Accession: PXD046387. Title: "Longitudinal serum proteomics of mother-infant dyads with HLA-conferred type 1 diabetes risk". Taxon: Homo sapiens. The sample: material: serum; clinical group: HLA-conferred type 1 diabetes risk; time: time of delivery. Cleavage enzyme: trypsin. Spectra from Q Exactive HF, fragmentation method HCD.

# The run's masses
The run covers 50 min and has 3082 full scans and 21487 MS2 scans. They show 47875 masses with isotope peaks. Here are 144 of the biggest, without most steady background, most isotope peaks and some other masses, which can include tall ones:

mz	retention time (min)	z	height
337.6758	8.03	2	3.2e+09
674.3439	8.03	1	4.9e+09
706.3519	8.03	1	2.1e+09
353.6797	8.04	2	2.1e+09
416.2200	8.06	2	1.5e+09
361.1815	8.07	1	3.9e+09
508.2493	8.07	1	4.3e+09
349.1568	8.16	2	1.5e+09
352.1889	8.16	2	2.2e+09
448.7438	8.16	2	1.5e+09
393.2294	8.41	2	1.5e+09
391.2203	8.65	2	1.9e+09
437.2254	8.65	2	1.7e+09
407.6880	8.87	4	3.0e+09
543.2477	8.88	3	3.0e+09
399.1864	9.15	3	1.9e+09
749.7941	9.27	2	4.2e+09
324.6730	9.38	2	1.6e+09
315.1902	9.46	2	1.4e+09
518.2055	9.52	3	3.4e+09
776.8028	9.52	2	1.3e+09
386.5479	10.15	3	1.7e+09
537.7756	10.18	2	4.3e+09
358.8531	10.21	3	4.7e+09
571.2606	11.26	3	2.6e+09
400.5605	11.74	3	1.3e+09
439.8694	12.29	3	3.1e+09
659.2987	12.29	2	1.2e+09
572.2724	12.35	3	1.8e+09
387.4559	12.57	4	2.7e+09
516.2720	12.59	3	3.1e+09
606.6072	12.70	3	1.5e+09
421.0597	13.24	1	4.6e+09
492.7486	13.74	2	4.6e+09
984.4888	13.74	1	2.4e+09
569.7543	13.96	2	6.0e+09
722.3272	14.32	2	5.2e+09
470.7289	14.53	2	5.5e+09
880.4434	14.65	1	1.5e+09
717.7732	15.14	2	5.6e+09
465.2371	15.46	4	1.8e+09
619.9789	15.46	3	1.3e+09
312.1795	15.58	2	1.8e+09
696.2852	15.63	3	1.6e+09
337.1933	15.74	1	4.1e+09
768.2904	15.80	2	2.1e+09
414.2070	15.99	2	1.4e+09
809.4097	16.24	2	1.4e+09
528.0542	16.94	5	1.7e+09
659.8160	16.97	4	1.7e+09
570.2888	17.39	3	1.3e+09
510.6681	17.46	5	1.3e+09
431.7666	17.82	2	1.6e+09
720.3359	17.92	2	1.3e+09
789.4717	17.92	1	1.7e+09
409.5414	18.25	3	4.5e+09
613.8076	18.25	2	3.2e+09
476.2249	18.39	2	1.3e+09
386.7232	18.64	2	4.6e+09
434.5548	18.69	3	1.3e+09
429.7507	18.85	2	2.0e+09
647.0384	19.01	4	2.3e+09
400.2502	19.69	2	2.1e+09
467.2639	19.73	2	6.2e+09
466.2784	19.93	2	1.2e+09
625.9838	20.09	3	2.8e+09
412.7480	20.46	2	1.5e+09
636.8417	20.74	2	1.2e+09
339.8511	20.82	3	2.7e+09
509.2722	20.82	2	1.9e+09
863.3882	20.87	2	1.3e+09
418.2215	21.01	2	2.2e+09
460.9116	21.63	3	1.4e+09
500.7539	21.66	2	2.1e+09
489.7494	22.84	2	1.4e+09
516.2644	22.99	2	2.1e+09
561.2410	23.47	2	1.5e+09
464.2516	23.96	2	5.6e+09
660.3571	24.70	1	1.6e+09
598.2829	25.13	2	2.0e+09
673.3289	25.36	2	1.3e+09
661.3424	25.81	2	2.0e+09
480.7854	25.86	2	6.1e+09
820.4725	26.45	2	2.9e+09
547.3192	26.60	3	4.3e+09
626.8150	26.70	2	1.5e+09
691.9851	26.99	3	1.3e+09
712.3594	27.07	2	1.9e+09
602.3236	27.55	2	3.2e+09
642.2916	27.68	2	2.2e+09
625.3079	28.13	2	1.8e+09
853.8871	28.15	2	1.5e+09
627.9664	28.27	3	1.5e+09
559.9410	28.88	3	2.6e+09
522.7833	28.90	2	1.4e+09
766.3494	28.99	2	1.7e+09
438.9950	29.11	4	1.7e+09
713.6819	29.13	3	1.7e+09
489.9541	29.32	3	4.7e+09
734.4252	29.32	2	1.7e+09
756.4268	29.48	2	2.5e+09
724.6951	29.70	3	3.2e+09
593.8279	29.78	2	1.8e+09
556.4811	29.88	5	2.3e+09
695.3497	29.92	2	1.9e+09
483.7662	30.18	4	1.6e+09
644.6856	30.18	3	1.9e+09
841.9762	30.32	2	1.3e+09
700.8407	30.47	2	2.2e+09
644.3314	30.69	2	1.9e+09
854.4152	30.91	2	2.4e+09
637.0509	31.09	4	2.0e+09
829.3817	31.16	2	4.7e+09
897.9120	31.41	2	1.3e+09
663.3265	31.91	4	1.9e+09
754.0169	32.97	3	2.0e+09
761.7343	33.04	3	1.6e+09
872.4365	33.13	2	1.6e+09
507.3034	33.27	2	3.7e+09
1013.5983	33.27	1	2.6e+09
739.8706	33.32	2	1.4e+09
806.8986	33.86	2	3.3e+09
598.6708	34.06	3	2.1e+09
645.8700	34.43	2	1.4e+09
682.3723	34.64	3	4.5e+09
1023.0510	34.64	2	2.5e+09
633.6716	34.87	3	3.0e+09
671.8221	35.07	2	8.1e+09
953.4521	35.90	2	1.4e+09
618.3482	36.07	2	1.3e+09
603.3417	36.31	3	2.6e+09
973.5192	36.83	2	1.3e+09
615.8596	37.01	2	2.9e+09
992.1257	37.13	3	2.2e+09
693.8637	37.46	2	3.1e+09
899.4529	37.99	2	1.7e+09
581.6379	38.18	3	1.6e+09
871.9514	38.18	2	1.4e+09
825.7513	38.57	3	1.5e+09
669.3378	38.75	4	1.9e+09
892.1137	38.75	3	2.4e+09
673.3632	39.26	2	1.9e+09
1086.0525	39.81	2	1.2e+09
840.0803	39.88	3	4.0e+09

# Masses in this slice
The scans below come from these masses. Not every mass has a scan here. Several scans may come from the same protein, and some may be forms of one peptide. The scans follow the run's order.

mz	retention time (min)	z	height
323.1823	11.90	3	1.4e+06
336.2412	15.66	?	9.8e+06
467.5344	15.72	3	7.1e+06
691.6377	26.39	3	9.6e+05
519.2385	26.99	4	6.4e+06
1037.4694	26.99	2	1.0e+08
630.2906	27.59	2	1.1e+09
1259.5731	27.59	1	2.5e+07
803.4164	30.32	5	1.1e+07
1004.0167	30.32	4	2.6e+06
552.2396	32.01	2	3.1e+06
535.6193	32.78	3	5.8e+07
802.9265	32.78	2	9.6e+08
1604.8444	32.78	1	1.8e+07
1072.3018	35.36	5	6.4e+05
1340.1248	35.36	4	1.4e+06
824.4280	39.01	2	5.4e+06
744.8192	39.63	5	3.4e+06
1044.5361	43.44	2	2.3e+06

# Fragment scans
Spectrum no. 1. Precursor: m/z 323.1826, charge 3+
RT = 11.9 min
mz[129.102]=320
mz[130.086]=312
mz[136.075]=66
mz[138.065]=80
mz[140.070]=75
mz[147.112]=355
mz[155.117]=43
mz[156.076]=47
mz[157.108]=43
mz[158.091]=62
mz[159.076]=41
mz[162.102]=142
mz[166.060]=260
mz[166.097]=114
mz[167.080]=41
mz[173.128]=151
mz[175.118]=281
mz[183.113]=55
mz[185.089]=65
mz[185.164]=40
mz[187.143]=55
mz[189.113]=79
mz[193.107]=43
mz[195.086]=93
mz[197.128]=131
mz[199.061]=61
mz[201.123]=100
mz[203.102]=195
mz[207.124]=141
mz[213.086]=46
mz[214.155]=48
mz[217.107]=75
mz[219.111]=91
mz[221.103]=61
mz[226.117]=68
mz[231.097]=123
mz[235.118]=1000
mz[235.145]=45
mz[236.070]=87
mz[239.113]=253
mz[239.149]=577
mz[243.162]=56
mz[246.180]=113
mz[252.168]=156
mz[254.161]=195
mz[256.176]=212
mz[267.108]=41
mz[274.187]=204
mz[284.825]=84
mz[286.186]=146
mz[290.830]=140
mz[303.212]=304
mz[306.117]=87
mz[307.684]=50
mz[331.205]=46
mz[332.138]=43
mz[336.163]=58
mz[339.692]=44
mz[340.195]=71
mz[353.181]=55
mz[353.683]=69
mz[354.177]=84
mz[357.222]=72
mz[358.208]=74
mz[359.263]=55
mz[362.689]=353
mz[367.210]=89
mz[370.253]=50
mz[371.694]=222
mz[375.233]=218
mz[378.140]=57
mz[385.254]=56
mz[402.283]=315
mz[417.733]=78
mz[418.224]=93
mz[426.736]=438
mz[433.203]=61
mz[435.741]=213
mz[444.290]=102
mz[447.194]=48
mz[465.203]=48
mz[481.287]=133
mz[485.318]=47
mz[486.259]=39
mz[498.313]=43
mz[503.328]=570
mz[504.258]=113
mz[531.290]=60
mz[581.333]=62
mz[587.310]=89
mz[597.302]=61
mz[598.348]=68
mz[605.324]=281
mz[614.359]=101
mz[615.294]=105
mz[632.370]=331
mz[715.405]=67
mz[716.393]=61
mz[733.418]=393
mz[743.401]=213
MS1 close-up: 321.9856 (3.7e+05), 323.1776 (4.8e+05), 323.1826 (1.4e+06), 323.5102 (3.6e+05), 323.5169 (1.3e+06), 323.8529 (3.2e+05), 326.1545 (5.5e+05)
Top hit: PHTETVRK (99%)
Protein: Alpha-2-macroglobulin (A2M, P01023)
Matched peaks: y1-H2O (129.102), y1-NH3 (130.086), y1 (147.112), internal TV-CO (173.128), internal TV-H2O (183.113), internal TV (201.123), internal TE-CO (203.102), a2 (207.124), internal TE-H2O (213.086), b2-H2O (217.107), internal HT-H2O (221.103), internal TE (231.097), b2 (235.118), internal HT (239.113), y4-H2O++ (243.162), y4++ (252.168), internal VR (256.176), y2-NH3 (286.186), y7+++ (290.830), y2 (303.212), y5-H2O++ (307.684), b3 (336.163), internal TVR (357.222), y6-H2O++ (358.208), y6++ (367.210), y3-NH3 (385.254), y3 (402.283), y7-H2O++ (426.736), y7++ (435.741), b4-H2O (447.194), b4 (465.203), y4-H2O (485.318), y4 (503.328), y5-H2O (614.359), y5 (632.370), y6-H2O (715.405), y6-NH3 (716.393), y6 (733.418)

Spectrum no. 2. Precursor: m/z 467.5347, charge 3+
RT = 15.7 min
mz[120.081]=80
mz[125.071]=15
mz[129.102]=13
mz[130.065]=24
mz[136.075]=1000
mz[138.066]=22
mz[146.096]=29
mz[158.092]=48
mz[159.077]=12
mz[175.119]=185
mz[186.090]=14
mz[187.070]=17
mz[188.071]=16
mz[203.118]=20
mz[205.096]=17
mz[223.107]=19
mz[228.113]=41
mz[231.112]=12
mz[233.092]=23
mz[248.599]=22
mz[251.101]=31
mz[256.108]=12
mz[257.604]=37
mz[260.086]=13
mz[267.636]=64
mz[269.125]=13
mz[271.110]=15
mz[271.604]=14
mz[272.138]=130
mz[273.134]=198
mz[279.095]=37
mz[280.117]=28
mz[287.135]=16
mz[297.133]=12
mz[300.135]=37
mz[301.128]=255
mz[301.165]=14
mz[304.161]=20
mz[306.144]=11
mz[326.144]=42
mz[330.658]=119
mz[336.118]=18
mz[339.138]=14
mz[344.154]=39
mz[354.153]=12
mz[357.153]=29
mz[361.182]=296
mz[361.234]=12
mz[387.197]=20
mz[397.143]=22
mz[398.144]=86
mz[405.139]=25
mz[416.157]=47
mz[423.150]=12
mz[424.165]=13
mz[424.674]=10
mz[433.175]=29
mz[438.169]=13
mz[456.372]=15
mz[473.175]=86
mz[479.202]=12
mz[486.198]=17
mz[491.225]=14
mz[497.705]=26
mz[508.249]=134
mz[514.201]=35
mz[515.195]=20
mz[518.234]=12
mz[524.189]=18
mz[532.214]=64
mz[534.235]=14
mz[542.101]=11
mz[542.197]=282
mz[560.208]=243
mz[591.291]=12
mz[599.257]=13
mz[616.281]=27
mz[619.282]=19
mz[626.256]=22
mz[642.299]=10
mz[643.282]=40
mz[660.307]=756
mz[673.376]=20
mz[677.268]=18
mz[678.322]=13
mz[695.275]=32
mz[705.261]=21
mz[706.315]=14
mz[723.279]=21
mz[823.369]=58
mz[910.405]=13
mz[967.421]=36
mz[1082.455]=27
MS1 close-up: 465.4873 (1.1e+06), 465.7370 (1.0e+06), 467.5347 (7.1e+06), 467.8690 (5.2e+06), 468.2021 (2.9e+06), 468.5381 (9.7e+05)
Top hit: HYDGSYST(-18.01)FGER (80%); HYDGSYS(-18.01)TFGER (10%)
The site of the modification is ambiguous.
Protein: Alpha-2-macroglobulin (A2M, P01023)
Matched peaks (first sequence): immonium F (120.081), immonium Y (136.075), y1-NH3 (158.092), internal GE-CO (159.077), y1 (175.119), internal GE (187.070), internal T(-18.01)F-CO (203.118), internal FG (205.096), internal SY-CO (223.107), internal T(-18.01)F (231.112), internal SY-H2O (233.092), internal SY (251.101), internal DGS (260.086), b5-H2O++ (271.604), a2 (273.134), internal YD (279.095), y2-NH3 (287.135), b2 (301.128), y2 (304.161), y6-H2O++ (330.658), internal YDG (336.118), y3-NH3 (344.154), y3 (361.182), b3-H2O (398.144), b3 (416.157), internal YDGS (423.150), b8-H2O++ (438.169), b4 (473.175), y4-NH3 (491.225), y4 (508.249), a5 (532.214), b5-H2O (542.197), b5 (560.208), y5 (591.291), y6-H2O (660.307), y6 (678.322), a6 (695.275), b6-H2O (705.261), b6 (723.279), y7-H2O (823.369), y8-H2O (910.405), y9-H2O (967.421), y10-H2O (1082.455)

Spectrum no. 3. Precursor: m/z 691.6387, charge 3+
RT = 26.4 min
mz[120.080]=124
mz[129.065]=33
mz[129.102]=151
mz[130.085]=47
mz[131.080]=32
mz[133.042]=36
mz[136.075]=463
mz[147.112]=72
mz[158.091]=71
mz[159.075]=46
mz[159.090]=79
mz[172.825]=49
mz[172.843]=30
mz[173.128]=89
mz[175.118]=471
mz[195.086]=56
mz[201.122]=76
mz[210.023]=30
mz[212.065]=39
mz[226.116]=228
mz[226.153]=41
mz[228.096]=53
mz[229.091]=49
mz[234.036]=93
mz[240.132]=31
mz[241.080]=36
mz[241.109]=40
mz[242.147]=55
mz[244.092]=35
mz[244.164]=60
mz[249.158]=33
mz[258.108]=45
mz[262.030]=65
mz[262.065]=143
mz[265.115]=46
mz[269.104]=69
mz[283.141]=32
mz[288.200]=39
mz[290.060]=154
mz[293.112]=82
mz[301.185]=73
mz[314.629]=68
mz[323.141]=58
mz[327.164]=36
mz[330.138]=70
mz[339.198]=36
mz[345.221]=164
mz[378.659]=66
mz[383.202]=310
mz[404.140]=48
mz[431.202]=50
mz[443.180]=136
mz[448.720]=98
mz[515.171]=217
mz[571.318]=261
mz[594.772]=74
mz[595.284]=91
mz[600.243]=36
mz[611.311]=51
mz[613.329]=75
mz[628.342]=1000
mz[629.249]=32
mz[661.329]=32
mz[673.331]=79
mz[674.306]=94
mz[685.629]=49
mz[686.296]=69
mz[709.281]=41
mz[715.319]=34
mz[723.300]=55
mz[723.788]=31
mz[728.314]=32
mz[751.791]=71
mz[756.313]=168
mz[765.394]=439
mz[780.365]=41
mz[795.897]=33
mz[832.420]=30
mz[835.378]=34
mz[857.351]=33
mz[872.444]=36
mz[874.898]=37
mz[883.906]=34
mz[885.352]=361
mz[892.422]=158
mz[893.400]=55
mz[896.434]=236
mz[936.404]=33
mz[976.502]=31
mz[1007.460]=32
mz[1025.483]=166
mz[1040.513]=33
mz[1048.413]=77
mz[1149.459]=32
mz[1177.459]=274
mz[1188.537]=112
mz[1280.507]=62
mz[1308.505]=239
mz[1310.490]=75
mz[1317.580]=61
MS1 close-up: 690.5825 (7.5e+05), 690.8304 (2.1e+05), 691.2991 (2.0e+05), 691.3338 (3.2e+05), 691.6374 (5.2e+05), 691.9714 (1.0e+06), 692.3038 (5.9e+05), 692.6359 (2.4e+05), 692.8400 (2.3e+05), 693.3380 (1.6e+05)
Top hit: M(+15.99)C(+57.02)PQLQQ(-17.03)YEMHGPEGLR (40%); M(+15.99)C(+57.02)PQLQ(-17.03)QYEMHGPEGLR (25%); M(+15.99)C(+57.02)PQ(-17.03)LQQYEMHGPEGLR (5%)
The site of the modification is ambiguous.
Protein: Alpha-2-macroglobulin (A2M, P01023), if the peptide is right
Matched peaks (first sequence): immonium C(cam) (133.042), immonium Y (136.075), y1-NH3 (158.091), y1 (175.118), internal HG (195.086), internal PQ (226.116), internal MH-CO (241.109), internal QL (242.147), internal YE-CO (265.115), internal MH (269.104), y2 (288.200), b2-H2O (290.060), internal YE (293.112), internal PQL (339.198), y3 (345.221), y7++ (383.202), internal Q(-17.03)YE (404.140), y8++ (448.720), b4-H2O (515.171), y5 (571.318), y10++ (594.772), y6-NH3 (611.311), y6 (628.342), precursor-H2O+++ (685.629), b12++ (751.791), b6-H2O (756.313), y7 (765.394), y15-NH3++ (874.898), b7 (885.352), y8 (896.434), y9-H2O (1007.460), y9 (1025.483), b8 (1048.413), a9 (1149.459), b9 (1177.459), y10 (1188.537), a10 (1280.507), b10 (1308.505)

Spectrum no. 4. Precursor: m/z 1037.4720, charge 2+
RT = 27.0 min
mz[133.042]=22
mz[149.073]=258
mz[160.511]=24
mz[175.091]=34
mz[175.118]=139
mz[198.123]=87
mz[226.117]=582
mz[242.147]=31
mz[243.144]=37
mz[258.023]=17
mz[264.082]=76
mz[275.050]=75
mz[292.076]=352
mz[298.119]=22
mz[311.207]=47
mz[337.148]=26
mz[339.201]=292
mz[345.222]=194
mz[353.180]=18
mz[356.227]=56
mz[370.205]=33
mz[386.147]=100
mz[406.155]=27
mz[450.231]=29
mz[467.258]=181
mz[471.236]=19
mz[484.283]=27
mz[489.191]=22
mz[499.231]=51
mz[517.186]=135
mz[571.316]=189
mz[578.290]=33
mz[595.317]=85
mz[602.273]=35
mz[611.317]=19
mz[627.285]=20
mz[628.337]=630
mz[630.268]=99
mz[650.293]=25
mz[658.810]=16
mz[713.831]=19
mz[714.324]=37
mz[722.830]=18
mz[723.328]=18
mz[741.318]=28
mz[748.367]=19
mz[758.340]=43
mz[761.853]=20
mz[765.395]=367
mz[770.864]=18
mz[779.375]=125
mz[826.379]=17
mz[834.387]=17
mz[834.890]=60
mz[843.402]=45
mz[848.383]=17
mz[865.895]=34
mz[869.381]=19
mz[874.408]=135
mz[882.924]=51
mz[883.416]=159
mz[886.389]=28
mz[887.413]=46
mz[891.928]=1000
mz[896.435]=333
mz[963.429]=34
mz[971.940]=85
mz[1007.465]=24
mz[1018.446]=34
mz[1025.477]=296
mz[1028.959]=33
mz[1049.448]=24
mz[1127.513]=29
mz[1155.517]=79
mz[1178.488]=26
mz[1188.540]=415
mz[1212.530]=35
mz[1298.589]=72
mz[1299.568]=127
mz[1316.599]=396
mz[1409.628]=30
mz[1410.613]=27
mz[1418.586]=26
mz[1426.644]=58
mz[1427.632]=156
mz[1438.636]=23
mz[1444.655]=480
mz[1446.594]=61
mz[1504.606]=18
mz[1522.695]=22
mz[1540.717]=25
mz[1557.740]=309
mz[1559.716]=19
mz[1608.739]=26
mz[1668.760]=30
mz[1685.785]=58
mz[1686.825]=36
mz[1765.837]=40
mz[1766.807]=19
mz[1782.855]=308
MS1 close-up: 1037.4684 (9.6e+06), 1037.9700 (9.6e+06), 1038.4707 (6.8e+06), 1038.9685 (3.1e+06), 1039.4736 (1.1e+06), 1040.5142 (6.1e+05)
Top hit: MC(+57.02)PQLQQYEMHGPEGLR (99%)
Protein: Alpha-2-macroglobulin (A2M, P01023)
Matched peaks: immonium C(cam) (133.042), y1 (175.118), internal PQ-CO (198.123), internal PQ (226.117), internal QL (242.147), a2 (264.082), b2 (292.076), internal PQL (339.201), y3 (345.222), internal QLQ (370.205), internal C(+57.02)PQ (386.147), internal PQLQ (467.258), a4 (489.191), internal C(+57.02)PQL (499.231), b4 (517.186), y5 (571.316), internal PQLQQ (595.317), a5 (602.273), y6-NH3 (611.317), y6 (628.337), b5 (630.268), y11-NH3++ (650.293), y12-H2O++ (713.831), y12-NH3++ (714.324), y12++ (722.830), y12++ iso1 (723.328), y7-NH3 (748.367), y7 (765.395), y13-NH3++ (770.864), y13++ (779.375), y14-NH3++ (834.890), y14++ (843.402), y15-H2O++ (882.924), y15-NH3++ (883.416), b7 (886.389), y15++ (891.928), y8 (896.435), y16-NH3++ (963.429), y16++ (971.940), y9-H2O (1007.465), y9 (1025.477), precursor-NH3++ (1028.959), b8 (1049.448), b9 (1178.488), y10 (1188.540), y11-H2O (1298.589), y11-NH3 (1299.568), y11 (1316.599), a11 (1418.586), y12-H2O (1426.644), y12-NH3 (1427.632), y12 (1444.655), b11 (1446.594), y13-NH3 (1540.717), y13 (1557.740), y14-NH3 (1668.760), y14 (1685.785), y15 (1782.855)

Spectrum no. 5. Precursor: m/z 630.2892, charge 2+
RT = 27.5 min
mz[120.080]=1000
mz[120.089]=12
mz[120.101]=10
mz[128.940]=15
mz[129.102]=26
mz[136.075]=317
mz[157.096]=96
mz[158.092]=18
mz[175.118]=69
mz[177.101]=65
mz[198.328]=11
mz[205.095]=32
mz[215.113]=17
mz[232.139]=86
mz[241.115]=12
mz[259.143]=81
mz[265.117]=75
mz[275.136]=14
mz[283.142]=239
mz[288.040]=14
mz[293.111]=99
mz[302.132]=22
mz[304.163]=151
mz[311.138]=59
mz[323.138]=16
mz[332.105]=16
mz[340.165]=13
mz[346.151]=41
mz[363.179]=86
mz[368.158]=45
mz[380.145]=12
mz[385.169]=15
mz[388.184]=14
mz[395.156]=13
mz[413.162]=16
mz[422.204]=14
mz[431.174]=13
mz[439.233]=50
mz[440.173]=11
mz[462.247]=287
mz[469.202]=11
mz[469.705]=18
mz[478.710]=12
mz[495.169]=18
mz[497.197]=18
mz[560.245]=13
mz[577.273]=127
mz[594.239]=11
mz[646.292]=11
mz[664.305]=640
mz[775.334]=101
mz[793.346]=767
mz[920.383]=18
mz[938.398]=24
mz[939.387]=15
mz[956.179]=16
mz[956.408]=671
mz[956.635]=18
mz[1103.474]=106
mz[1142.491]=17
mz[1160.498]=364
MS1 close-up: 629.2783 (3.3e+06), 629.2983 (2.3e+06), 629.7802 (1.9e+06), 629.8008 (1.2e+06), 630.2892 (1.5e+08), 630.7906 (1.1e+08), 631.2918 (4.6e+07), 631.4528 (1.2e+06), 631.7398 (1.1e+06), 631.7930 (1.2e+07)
Top hit: VGFYESDVMGR (99%)
Protein: Alpha-2-macroglobulin (A2M, P01023)
Matched peaks: immonium F (120.080), a2 (129.102), immonium Y (136.075), b2 (157.096), y1-NH3 (158.092), y1 (175.118), internal GF-CO (177.101), internal GF (205.095), y2-NH3 (215.113), y2 (232.139), internal YE-CO (265.117), internal FY-CO (283.142), internal YE (293.111), internal SDV (302.132), b3 (304.163), internal FY (311.138), internal ESD (332.105), y3-NH3 (346.151), y3 (363.179), internal GFY (368.158), internal YES (380.145), internal ESDV (431.174), y4 (462.247), y8-H2O++ (469.705), y8++ (478.710), internal YESD (495.169), internal GFYE (497.197), y5-NH3 (560.245), y5 (577.273), y6-H2O (646.292), y6 (664.305), y7-H2O (775.334), y7 (793.346), y8-H2O (938.398), y8-NH3 (939.387), y8 (956.408), y9 (1103.474), y10-H2O (1142.491), y10 (1160.498)

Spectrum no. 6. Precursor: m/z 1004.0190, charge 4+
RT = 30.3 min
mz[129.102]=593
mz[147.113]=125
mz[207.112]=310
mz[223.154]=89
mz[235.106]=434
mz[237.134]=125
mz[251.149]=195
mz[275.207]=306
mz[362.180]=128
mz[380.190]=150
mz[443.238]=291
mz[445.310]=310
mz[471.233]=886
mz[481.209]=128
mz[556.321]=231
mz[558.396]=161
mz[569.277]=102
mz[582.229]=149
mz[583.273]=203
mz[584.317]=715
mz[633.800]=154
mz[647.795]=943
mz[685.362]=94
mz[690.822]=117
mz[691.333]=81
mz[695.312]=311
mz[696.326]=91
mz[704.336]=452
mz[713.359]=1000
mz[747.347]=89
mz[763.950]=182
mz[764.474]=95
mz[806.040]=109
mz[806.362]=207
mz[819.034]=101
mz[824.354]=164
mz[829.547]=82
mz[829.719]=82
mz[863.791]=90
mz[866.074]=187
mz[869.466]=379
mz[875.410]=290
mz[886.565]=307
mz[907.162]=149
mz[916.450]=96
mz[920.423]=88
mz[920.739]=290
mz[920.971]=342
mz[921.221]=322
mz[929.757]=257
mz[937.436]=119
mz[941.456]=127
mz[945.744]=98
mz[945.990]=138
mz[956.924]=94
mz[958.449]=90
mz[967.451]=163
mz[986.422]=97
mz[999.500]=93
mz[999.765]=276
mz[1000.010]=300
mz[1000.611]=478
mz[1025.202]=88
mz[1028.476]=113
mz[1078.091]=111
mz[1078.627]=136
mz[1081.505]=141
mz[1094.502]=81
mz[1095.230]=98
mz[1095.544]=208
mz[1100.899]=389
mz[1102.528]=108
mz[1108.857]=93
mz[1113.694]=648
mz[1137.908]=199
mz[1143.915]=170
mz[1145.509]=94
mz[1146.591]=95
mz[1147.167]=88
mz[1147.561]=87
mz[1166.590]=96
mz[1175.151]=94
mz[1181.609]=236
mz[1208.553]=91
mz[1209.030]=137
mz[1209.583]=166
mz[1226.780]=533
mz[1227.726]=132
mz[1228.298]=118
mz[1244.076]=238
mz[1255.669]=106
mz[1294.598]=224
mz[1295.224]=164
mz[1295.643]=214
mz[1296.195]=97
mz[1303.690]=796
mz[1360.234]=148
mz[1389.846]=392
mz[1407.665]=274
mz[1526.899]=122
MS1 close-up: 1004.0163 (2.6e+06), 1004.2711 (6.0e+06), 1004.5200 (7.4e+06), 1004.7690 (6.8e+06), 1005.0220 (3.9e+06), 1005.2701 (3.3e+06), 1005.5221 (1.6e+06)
Top hit: SFVHLEPMSHELPC(+57.02)GHTQTVQAHYILNGGTLLGLKK (99%)
Protein: Alpha-2-macroglobulin (A2M, P01023)
Matched peaks: y1-H2O (129.102), y1 (147.113), a2 (207.112), internal HL-CO (223.154), b2 (235.106), internal VH (237.134), internal HL (251.149), y2 (275.207), internal HLE-H2O (362.180), internal HLE (380.190), a4 (443.238), y4 (445.310), b4 (471.233), a5 (556.321), y5 (558.396), internal PMSHE (582.229), b10++ (583.273), b5 (584.317), b11++ (647.795), a6 (685.362), internal PMSHEL (695.312), b12++ (704.336), b6 (713.359), y14++ (763.950), b21+++ (806.040), y8 (829.547), b22+++ (829.719), y24+++ (869.466), b23+++ (875.410), y9 (886.565), y25+++ (907.162), b24+++ (929.757), b8 (941.456), b25+++ (967.451), precursor-NH3++++ (999.765), precursor-NH3++++ iso1 (1000.010), y10 (1000.611), b9 (1028.476), y30+++ (1100.899), y11 (1113.694), y31+++ (1143.915), y22++ (1175.151), y32+++ (1181.609), b21++ (1208.553), y12 (1226.780), b22++ (1244.076), y24++ (1303.690), y25++ (1360.234), y13 (1389.846), b12 (1407.665), y14 (1526.899)

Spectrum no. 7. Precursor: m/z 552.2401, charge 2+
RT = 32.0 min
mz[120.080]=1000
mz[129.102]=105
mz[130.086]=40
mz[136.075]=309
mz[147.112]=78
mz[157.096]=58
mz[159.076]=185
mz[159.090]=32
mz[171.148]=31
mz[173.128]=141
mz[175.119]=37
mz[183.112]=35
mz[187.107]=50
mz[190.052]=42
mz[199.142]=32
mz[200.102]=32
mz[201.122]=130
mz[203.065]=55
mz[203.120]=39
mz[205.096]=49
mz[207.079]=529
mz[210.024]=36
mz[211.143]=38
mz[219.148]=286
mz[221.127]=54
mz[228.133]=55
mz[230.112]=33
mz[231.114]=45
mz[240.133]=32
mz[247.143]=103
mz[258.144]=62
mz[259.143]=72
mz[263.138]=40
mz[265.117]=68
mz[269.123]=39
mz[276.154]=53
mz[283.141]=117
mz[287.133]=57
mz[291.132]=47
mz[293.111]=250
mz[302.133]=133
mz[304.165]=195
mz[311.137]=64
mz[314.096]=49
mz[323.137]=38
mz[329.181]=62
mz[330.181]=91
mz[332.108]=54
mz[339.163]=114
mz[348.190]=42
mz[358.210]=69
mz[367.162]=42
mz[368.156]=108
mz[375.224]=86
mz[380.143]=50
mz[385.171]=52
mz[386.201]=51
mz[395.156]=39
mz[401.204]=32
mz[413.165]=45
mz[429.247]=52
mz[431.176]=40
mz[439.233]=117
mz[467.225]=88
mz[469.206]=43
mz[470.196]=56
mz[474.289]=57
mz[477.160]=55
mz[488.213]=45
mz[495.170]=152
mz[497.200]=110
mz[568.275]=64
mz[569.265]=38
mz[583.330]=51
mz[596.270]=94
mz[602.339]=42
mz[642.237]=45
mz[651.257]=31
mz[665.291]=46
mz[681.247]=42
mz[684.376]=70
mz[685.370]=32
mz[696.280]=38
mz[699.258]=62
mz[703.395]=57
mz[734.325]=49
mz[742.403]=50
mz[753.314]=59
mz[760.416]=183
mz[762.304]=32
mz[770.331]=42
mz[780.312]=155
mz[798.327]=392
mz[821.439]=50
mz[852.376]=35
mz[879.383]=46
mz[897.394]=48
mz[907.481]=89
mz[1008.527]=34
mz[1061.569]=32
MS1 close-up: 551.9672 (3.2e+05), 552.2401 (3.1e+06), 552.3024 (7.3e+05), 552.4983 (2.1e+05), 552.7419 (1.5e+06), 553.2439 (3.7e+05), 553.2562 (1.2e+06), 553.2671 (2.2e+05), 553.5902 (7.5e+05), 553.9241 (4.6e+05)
Compared with scan 5, this peptide measures about 156.10 Da lighter. Recurring here: that scan's b2 and b3. Shifted by that mass: that scan's y3 to 207.079 (y2 here).
Top hit: VGFYESDVMG (99%)
Protein: Alpha-2-macroglobulin (A2M, P01023)
Matched peaks: immonium F (120.080), a2 (129.102), immonium Y (136.075), b2 (157.096), y2 (207.079), internal SDV (302.133), b3 (304.165), internal ESD-H2O (314.096), internal ESD (332.108), internal GFY (368.156), internal YES (380.143), internal ESDV (431.176), a4 (439.233), b4 (467.225), internal YESD (495.170), internal GFYE (497.200), a5 (568.275), b5 (596.270), b6-H2O (665.291), a7 (770.331), b7-H2O (780.312), b7 (798.327), b8-H2O (879.383), b8 (897.394)

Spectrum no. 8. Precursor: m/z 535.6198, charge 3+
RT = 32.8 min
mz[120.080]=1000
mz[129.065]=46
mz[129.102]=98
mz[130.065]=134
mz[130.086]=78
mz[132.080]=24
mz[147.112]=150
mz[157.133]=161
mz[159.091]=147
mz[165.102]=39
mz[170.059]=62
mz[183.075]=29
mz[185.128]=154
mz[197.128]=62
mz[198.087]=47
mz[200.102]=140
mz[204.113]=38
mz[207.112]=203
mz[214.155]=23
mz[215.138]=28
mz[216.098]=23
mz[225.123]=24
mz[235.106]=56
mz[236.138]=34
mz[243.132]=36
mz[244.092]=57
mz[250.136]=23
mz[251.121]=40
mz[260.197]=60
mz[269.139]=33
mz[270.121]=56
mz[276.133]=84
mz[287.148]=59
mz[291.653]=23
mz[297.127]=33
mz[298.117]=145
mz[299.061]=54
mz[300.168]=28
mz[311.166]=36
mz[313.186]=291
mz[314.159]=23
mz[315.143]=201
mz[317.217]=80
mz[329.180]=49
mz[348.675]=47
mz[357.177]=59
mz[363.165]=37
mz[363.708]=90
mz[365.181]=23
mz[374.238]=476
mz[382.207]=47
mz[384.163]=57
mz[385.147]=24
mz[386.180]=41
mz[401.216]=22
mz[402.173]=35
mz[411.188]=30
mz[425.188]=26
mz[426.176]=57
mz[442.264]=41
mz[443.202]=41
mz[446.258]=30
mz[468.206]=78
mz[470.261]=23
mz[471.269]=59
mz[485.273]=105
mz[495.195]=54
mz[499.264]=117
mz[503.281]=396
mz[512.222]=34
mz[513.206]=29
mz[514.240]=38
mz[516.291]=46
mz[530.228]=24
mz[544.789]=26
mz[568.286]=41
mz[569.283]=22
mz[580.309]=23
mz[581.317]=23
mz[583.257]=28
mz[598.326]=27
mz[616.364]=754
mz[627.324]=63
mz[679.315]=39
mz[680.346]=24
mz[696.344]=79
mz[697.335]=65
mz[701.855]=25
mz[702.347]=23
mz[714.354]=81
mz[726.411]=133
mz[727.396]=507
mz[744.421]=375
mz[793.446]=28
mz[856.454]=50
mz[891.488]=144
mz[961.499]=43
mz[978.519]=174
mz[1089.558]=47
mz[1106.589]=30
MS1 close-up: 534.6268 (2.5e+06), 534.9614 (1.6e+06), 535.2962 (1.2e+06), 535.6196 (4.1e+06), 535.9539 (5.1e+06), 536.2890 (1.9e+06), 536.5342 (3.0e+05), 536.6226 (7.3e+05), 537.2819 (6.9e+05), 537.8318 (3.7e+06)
Top hit: IAQWQSFQLEGGLK (99%)
Protein: Alpha-2-macroglobulin (A2M, P01023)
Matched peaks: immonium F (120.080), y1-H2O (129.102), y1-NH3 (130.086), y1 (147.112), a2 (157.133), immonium W (159.091), b2 (185.128), internal QS-H2O (198.087), internal AQ (200.102), internal SF-CO (207.112), internal LE-CO (215.138), internal QS (216.098), internal LE-H2O (225.123), internal SF (235.106), internal LE (243.132), internal EGG (244.092), y2 (260.197), internal FQ (276.133), internal QW-CO (287.148), b3 (313.186), internal QW (315.143), y3 (317.217), internal LEGG (357.177), internal QSF (363.165), y7-H2O++ (363.708), y4 (374.238), internal WQS-H2O (384.163), internal AQW (386.180), internal WQS (402.173), internal QWQ (443.202), a4 (471.269), y5-H2O (485.273), b4 (499.264), y5 (503.281), internal AQWQ (514.240), y10-H2O++ (544.789), y6 (616.364), b5 (627.324), b6-H2O (696.344), y12-H2O++ (701.855), y12-NH3++ (702.347), b6 (714.354), y7-H2O (726.411), y7-NH3 (727.396), y7 (744.421), y8 (891.488), y9-NH3 (961.499), y9 (978.519), y10-NH3 (1089.558), y10 (1106.589)

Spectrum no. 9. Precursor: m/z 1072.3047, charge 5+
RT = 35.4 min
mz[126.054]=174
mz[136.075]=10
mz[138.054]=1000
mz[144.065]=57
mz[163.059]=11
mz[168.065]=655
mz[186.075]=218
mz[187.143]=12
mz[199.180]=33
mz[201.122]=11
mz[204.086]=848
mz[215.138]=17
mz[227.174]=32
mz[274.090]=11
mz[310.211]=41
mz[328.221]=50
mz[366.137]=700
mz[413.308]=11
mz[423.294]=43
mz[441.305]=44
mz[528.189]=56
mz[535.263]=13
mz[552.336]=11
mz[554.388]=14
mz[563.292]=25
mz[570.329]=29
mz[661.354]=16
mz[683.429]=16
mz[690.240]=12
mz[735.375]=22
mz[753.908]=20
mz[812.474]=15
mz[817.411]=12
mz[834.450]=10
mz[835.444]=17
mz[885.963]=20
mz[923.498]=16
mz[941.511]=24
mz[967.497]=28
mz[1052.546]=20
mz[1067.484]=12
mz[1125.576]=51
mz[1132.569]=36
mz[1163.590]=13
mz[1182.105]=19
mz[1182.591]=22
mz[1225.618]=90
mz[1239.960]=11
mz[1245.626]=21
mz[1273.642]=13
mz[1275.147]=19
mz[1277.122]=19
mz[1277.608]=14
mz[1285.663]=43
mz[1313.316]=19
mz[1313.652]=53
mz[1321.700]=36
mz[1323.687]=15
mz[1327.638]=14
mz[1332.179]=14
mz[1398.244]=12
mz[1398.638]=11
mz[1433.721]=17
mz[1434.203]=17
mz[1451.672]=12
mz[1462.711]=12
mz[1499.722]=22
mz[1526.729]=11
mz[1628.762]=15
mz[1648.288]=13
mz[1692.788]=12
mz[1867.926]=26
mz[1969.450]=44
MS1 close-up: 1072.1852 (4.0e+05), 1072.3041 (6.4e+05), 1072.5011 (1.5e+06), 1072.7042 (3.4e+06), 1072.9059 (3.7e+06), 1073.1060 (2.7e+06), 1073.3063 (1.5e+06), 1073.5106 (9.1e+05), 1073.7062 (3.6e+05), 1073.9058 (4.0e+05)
Top hit: IITILEEEMN(+1622.58)VSVC(+57.02)GLYTYGKPVPGHVTVSIC(+57.02)R (90%)
Protein: Alpha-2-macroglobulin (A2M, P01023)
Matched peaks: immonium Y (136.075), oxonium HexNAc fragment (138.054), oxonium HexNAc fragment (144.065), oxonium HexNAc-2H2O (168.065), oxonium HexNAc-H2O (186.075), internal IT-CO (187.143), a2 (199.180), internal VT (201.122), oxonium HexNAc (204.086), internal IT (215.138), b2 (227.174), b3-H2O (310.211), b3 (328.221), oxonium HexHexNAc (366.137), a4 (413.308), b4-H2O (423.294), b4 (441.305), oxonium Hex2HexNAc (528.189), y4 (535.263), b5 (554.388), y10++ (563.292), y12++ (661.354), b6 (683.429), y6 (735.375), y14++ (753.908), b7 (812.474), y22+++ (817.411), y7 (834.450), y15++ (835.444), y16++ (885.963), b8-H2O (923.498), b8 (941.511), y17++ (967.497), y19++ (1052.546), y10 (1125.576), y20++ (1132.569), y21++ (1182.105), y22++ (1225.618), Y0+++ (1245.626), y23++ (1275.147), b11 (1285.663), Y1+++ (1313.316), Y1+++ iso1 (1313.652), y12 (1321.700), y24++ (1332.179), y27++ (1526.729), Y0++ (1867.926)

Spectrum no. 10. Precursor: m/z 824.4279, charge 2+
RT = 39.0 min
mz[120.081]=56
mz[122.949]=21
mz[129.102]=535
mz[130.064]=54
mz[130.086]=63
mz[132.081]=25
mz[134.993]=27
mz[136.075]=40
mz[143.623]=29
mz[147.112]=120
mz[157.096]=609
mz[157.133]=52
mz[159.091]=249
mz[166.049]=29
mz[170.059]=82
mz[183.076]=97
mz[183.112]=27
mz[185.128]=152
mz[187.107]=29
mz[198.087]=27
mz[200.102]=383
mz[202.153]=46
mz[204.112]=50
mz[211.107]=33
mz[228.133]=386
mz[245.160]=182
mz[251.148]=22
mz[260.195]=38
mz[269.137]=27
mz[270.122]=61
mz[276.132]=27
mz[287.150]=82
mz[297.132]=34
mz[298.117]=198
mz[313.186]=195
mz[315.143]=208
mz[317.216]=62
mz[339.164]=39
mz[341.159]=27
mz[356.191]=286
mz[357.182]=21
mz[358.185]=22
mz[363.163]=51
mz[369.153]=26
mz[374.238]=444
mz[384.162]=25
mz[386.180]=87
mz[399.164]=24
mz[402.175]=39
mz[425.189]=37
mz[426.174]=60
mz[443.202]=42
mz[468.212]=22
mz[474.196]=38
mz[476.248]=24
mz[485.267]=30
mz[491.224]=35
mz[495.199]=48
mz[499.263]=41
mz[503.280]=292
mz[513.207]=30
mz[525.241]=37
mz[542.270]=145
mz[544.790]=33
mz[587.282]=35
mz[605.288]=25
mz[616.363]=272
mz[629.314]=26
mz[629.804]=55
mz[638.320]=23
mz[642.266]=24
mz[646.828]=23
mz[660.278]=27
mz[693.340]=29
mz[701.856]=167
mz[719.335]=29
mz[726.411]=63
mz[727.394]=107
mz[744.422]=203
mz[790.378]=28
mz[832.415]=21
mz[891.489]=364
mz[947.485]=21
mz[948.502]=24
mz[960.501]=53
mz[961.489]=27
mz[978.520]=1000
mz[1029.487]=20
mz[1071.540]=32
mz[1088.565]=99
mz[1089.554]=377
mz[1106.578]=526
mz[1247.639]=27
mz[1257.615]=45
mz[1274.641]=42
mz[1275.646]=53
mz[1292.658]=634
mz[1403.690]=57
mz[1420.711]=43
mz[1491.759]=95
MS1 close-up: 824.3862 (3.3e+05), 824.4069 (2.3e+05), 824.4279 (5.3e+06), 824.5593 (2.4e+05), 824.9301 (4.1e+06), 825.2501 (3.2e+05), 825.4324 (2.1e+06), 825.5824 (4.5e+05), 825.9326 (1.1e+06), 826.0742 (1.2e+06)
Compared with scan 8, the neutral mass is about 43.00 Da heavier. Shared peaks include scan 8's y3, y4, y5, y6, y7, y8, y9 and y10. Moved by the same mass: that scan's b2 to 228.133, b3 to 356.191, b4 to 542.270.
Top hit: (+43.01)-IAQWQSFQLEGGLK (85%)
Protein: Alpha-2-macroglobulin (A2M, P01023)
Matched peaks: immonium F (120.081), a1 (129.102), y1-NH3 (130.086), y1 (147.112), b1 (157.096), immonium W (159.091), internal AQ (200.102), b2 (228.133), y2 (260.195), internal FQ (276.132), internal QW-CO (287.150), internal QW (315.143), y3 (317.216), b3-NH3 (339.164), b3 (356.191), internal QSF (363.163), y4 (374.238), internal WQS-H2O (384.162), internal AQW (386.180), internal WQS (402.175), internal QWQ (443.202), internal SFQL (476.248), y5-H2O (485.267), internal QSFQ (491.224), y5 (503.280), b4-NH3 (525.241), b4 (542.270), y10-H2O++ (544.790), y6 (616.363), y11-NH3++ (638.320), y11++ (646.828), y12-H2O++ (701.856), y7-H2O (726.411), y7-NH3 (727.394), y7 (744.422), y8 (891.489), y9-H2O (960.501), y9-NH3 (961.489), y9 (978.520), y10-H2O (1088.565), y10-NH3 (1089.554), y10 (1106.578), y11-H2O (1274.641), y11-H2O iso1 (1275.646), y11 (1292.658), y12-NH3 (1403.690), y12 (1420.711), y13 (1491.759)

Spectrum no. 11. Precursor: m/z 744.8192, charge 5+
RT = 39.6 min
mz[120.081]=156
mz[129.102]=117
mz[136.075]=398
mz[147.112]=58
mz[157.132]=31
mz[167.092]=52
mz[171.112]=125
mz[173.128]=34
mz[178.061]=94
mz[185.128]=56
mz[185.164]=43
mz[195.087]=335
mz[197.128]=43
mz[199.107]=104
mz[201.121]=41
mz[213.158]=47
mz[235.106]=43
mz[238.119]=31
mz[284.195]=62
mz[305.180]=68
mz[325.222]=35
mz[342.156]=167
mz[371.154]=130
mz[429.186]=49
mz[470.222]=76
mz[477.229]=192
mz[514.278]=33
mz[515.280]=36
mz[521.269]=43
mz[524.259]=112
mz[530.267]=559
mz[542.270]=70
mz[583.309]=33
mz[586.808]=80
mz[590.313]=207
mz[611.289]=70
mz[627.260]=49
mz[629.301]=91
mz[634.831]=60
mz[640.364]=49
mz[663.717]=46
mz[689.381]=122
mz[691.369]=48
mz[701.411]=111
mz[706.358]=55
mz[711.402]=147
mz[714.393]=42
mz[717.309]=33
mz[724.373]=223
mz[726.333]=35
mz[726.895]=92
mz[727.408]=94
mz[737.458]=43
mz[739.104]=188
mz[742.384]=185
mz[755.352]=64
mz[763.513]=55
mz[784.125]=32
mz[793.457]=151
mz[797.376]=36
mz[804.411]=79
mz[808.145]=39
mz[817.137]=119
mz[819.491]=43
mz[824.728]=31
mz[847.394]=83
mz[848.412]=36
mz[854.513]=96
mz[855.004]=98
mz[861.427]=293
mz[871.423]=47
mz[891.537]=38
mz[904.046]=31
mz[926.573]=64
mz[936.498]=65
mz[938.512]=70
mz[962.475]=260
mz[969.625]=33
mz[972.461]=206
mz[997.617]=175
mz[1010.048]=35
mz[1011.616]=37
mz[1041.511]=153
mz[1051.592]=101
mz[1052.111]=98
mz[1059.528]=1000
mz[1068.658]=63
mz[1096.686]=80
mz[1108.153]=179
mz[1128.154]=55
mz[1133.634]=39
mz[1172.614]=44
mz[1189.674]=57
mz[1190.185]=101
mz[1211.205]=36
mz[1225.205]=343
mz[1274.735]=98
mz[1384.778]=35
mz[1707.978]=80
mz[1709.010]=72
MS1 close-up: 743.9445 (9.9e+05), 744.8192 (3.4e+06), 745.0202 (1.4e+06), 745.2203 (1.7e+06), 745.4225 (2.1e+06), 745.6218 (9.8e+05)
Top hit: GHFSISIPVKSDIAPVARLLIYAVLPTGDVIGDSAK (99%)
Protein: Alpha-2-macroglobulin (A2M, P01023)
Matched peaks: immonium F (120.081), y1-H2O (129.102), immonium Y (136.075), y1 (147.112), internal IA-CO (157.132), a2 (167.092), internal VA (171.112), internal IA (185.128), internal VL-CO (185.164), b2 (195.087), internal PV (197.128), internal PT (199.107), y2-NH3 (201.121), internal VL (213.158), internal FS (235.106), internal AVL (284.195), y3 (305.180), internal PVK (325.222), b3 (342.156), internal PTGD (371.154), b4 (429.186), internal PTGDV (470.222), y5 (477.229), a5 (514.278), y11-H2O++ (521.269), b5-H2O (524.259), y11++ (530.267), b5 (542.270), internal PTGDVI (583.309), y12++ (586.808), y6 (590.313), b6-H2O (611.289), b6 (629.301), b12++ (634.831), internal PVKSDI (640.364), b19+++ (663.717), y7 (689.381), b13++ (691.369), b20+++ (701.411), a7 (714.393), b7-H2O (724.373), b14++ (726.895), b21+++ (739.104), b7 (742.384), b22+++ (793.457), y8 (804.411), b23+++ (817.137), y9 (861.427), b9 (938.512), y10 (962.475), y11-H2O (1041.511), b20++ (1051.592), y11 (1059.528), b21++ (1108.153), y12 (1172.614), b22++ (1189.674), b22++ iso1 (1190.185), b23++ (1225.205), b24++ (1274.735)

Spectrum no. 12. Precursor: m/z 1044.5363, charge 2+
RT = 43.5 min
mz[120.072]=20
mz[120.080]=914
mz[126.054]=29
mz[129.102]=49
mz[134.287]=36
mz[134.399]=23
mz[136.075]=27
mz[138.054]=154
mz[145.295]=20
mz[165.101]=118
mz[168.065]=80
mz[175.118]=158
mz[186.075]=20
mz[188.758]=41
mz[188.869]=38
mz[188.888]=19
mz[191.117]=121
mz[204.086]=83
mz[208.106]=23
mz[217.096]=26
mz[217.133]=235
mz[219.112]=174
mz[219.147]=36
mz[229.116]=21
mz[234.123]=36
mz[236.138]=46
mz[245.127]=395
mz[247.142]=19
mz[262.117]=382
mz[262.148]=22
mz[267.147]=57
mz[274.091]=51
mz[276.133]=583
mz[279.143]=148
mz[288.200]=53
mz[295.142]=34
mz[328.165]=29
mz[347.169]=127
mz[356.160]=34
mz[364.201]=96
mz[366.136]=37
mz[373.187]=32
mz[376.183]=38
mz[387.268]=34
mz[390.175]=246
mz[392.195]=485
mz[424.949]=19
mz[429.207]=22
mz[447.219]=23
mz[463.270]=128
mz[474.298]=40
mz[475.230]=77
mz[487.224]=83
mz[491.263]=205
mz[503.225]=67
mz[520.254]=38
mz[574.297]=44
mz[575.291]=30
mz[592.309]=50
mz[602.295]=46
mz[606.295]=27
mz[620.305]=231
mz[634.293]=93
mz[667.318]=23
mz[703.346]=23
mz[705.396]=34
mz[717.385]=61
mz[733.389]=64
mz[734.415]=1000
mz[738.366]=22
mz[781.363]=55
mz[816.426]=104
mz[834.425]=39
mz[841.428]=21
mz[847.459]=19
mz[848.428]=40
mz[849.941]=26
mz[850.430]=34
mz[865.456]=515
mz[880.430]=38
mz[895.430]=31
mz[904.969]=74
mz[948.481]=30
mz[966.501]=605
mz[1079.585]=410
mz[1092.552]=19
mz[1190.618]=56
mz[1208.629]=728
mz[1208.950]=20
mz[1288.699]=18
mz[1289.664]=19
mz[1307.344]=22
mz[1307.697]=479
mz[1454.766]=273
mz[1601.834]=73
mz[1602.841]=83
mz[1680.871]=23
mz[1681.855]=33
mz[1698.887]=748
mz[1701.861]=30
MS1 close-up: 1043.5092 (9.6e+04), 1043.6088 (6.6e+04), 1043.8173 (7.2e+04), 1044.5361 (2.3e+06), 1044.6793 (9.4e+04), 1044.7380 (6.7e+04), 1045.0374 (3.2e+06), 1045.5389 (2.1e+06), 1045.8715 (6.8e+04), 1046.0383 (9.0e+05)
Top hit: (+43.01)-AFQPFFVELTMPYSVIR (85%)
Protein: Alpha-2-macroglobulin (A2M, P01023) (or a close relative)
Matched peaks: immonium F (120.080), immonium Y (136.075), y1 (175.118), internal PF-CO (217.133), internal FV-CO (219.147), internal VE (229.116), a2 (234.123), internal PF (245.127), internal FV (247.142), b2 (262.117), internal FF-CO (267.147), internal FQ (276.133), y2 (288.200), internal FF (295.142), internal FQP (373.187), internal FVE (376.183), y3 (387.268), b3 (390.175), internal PFF (392.195), internal PYSV (447.219), y4 (474.298), b4 (487.224), internal PFFV (491.263), internal FQPF (520.254), internal PFFVE (620.305), b5 (634.293), y6-NH3 (717.385), internal PFFVEL (733.389), y6 (734.415), b6 (781.363), y14-NH3++ (841.428), y7-NH3 (848.428), y14++ (849.941), y7 (865.456), b7 (880.430), y15-H2O++ (904.969), y8 (966.501), y9 (1079.585), y10-H2O (1190.618), y10 (1208.629), y11 (1307.697), y12 (1454.766), y13 (1601.834), y13 iso1 (1602.841), y14-H2O (1680.871), y14-NH3 (1681.855), y14 (1698.887)

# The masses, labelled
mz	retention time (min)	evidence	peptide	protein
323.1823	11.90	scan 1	PHTETVRK	A2M
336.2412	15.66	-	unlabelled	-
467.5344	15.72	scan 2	HYDGSYST(-18.01)FGER (site uncertain)	A2M
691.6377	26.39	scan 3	M(+15.99)C(+57.02)PQLQQ(-17.03)YEMHGPEGLR (only a guess)	A2M, if the peptide is right
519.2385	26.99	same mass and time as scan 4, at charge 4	MC(+57.02)PQLQQYEMHGPEGLR	A2M
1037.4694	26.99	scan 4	MC(+57.02)PQLQQYEMHGPEGLR	A2M
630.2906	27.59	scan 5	VGFYESDVMGR	A2M
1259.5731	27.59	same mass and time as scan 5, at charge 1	VGFYESDVMGR	A2M
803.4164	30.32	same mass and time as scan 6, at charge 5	SFVHLEPMSHELPC(+57.02)GHTQTVQAHYILNGGTLLGLKK	A2M
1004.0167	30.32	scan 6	SFVHLEPMSHELPC(+57.02)GHTQTVQAHYILNGGTLLGLKK	A2M
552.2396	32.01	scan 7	VGFYESDVMG	A2M
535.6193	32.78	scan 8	IAQWQSFQLEGGLK	A2M
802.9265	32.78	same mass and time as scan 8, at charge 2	IAQWQSFQLEGGLK	A2M
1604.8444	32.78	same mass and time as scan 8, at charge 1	IAQWQSFQLEGGLK	A2M
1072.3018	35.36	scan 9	IITILEEEMN(+1622.58)VSVC(+57.02)GLYTYGKPVPGHVTVSIC(+57.02)R	A2M
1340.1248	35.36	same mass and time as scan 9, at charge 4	IITILEEEMN(+1622.58)VSVC(+57.02)GLYTYGKPVPGHVTVSIC(+57.02)R	A2M
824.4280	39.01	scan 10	(+43.01)-IAQWQSFQLEGGLK	A2M
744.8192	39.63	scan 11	GHFSISIPVKSDIAPVARLLIYAVLPTGDVIGDSAK	A2M
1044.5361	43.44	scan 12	(+43.01)-AFQPFFVELTMPYSVIR	A2M (or a close relative)

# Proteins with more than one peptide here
- Scans 1, 2, 4, 5, 6, 7, 8, 9, 10, 11 and 12: 10 peptides of Alpha-2-macroglobulin (A2M, P01023). These scans cover residues 175-188, 238-270, 457-492, 522-557, 688-715, 726-733, 788-804 and 1020-1031 of its 1474 residues. 1 of the peptides could also come from a close relative. Scan 3 may belong here too.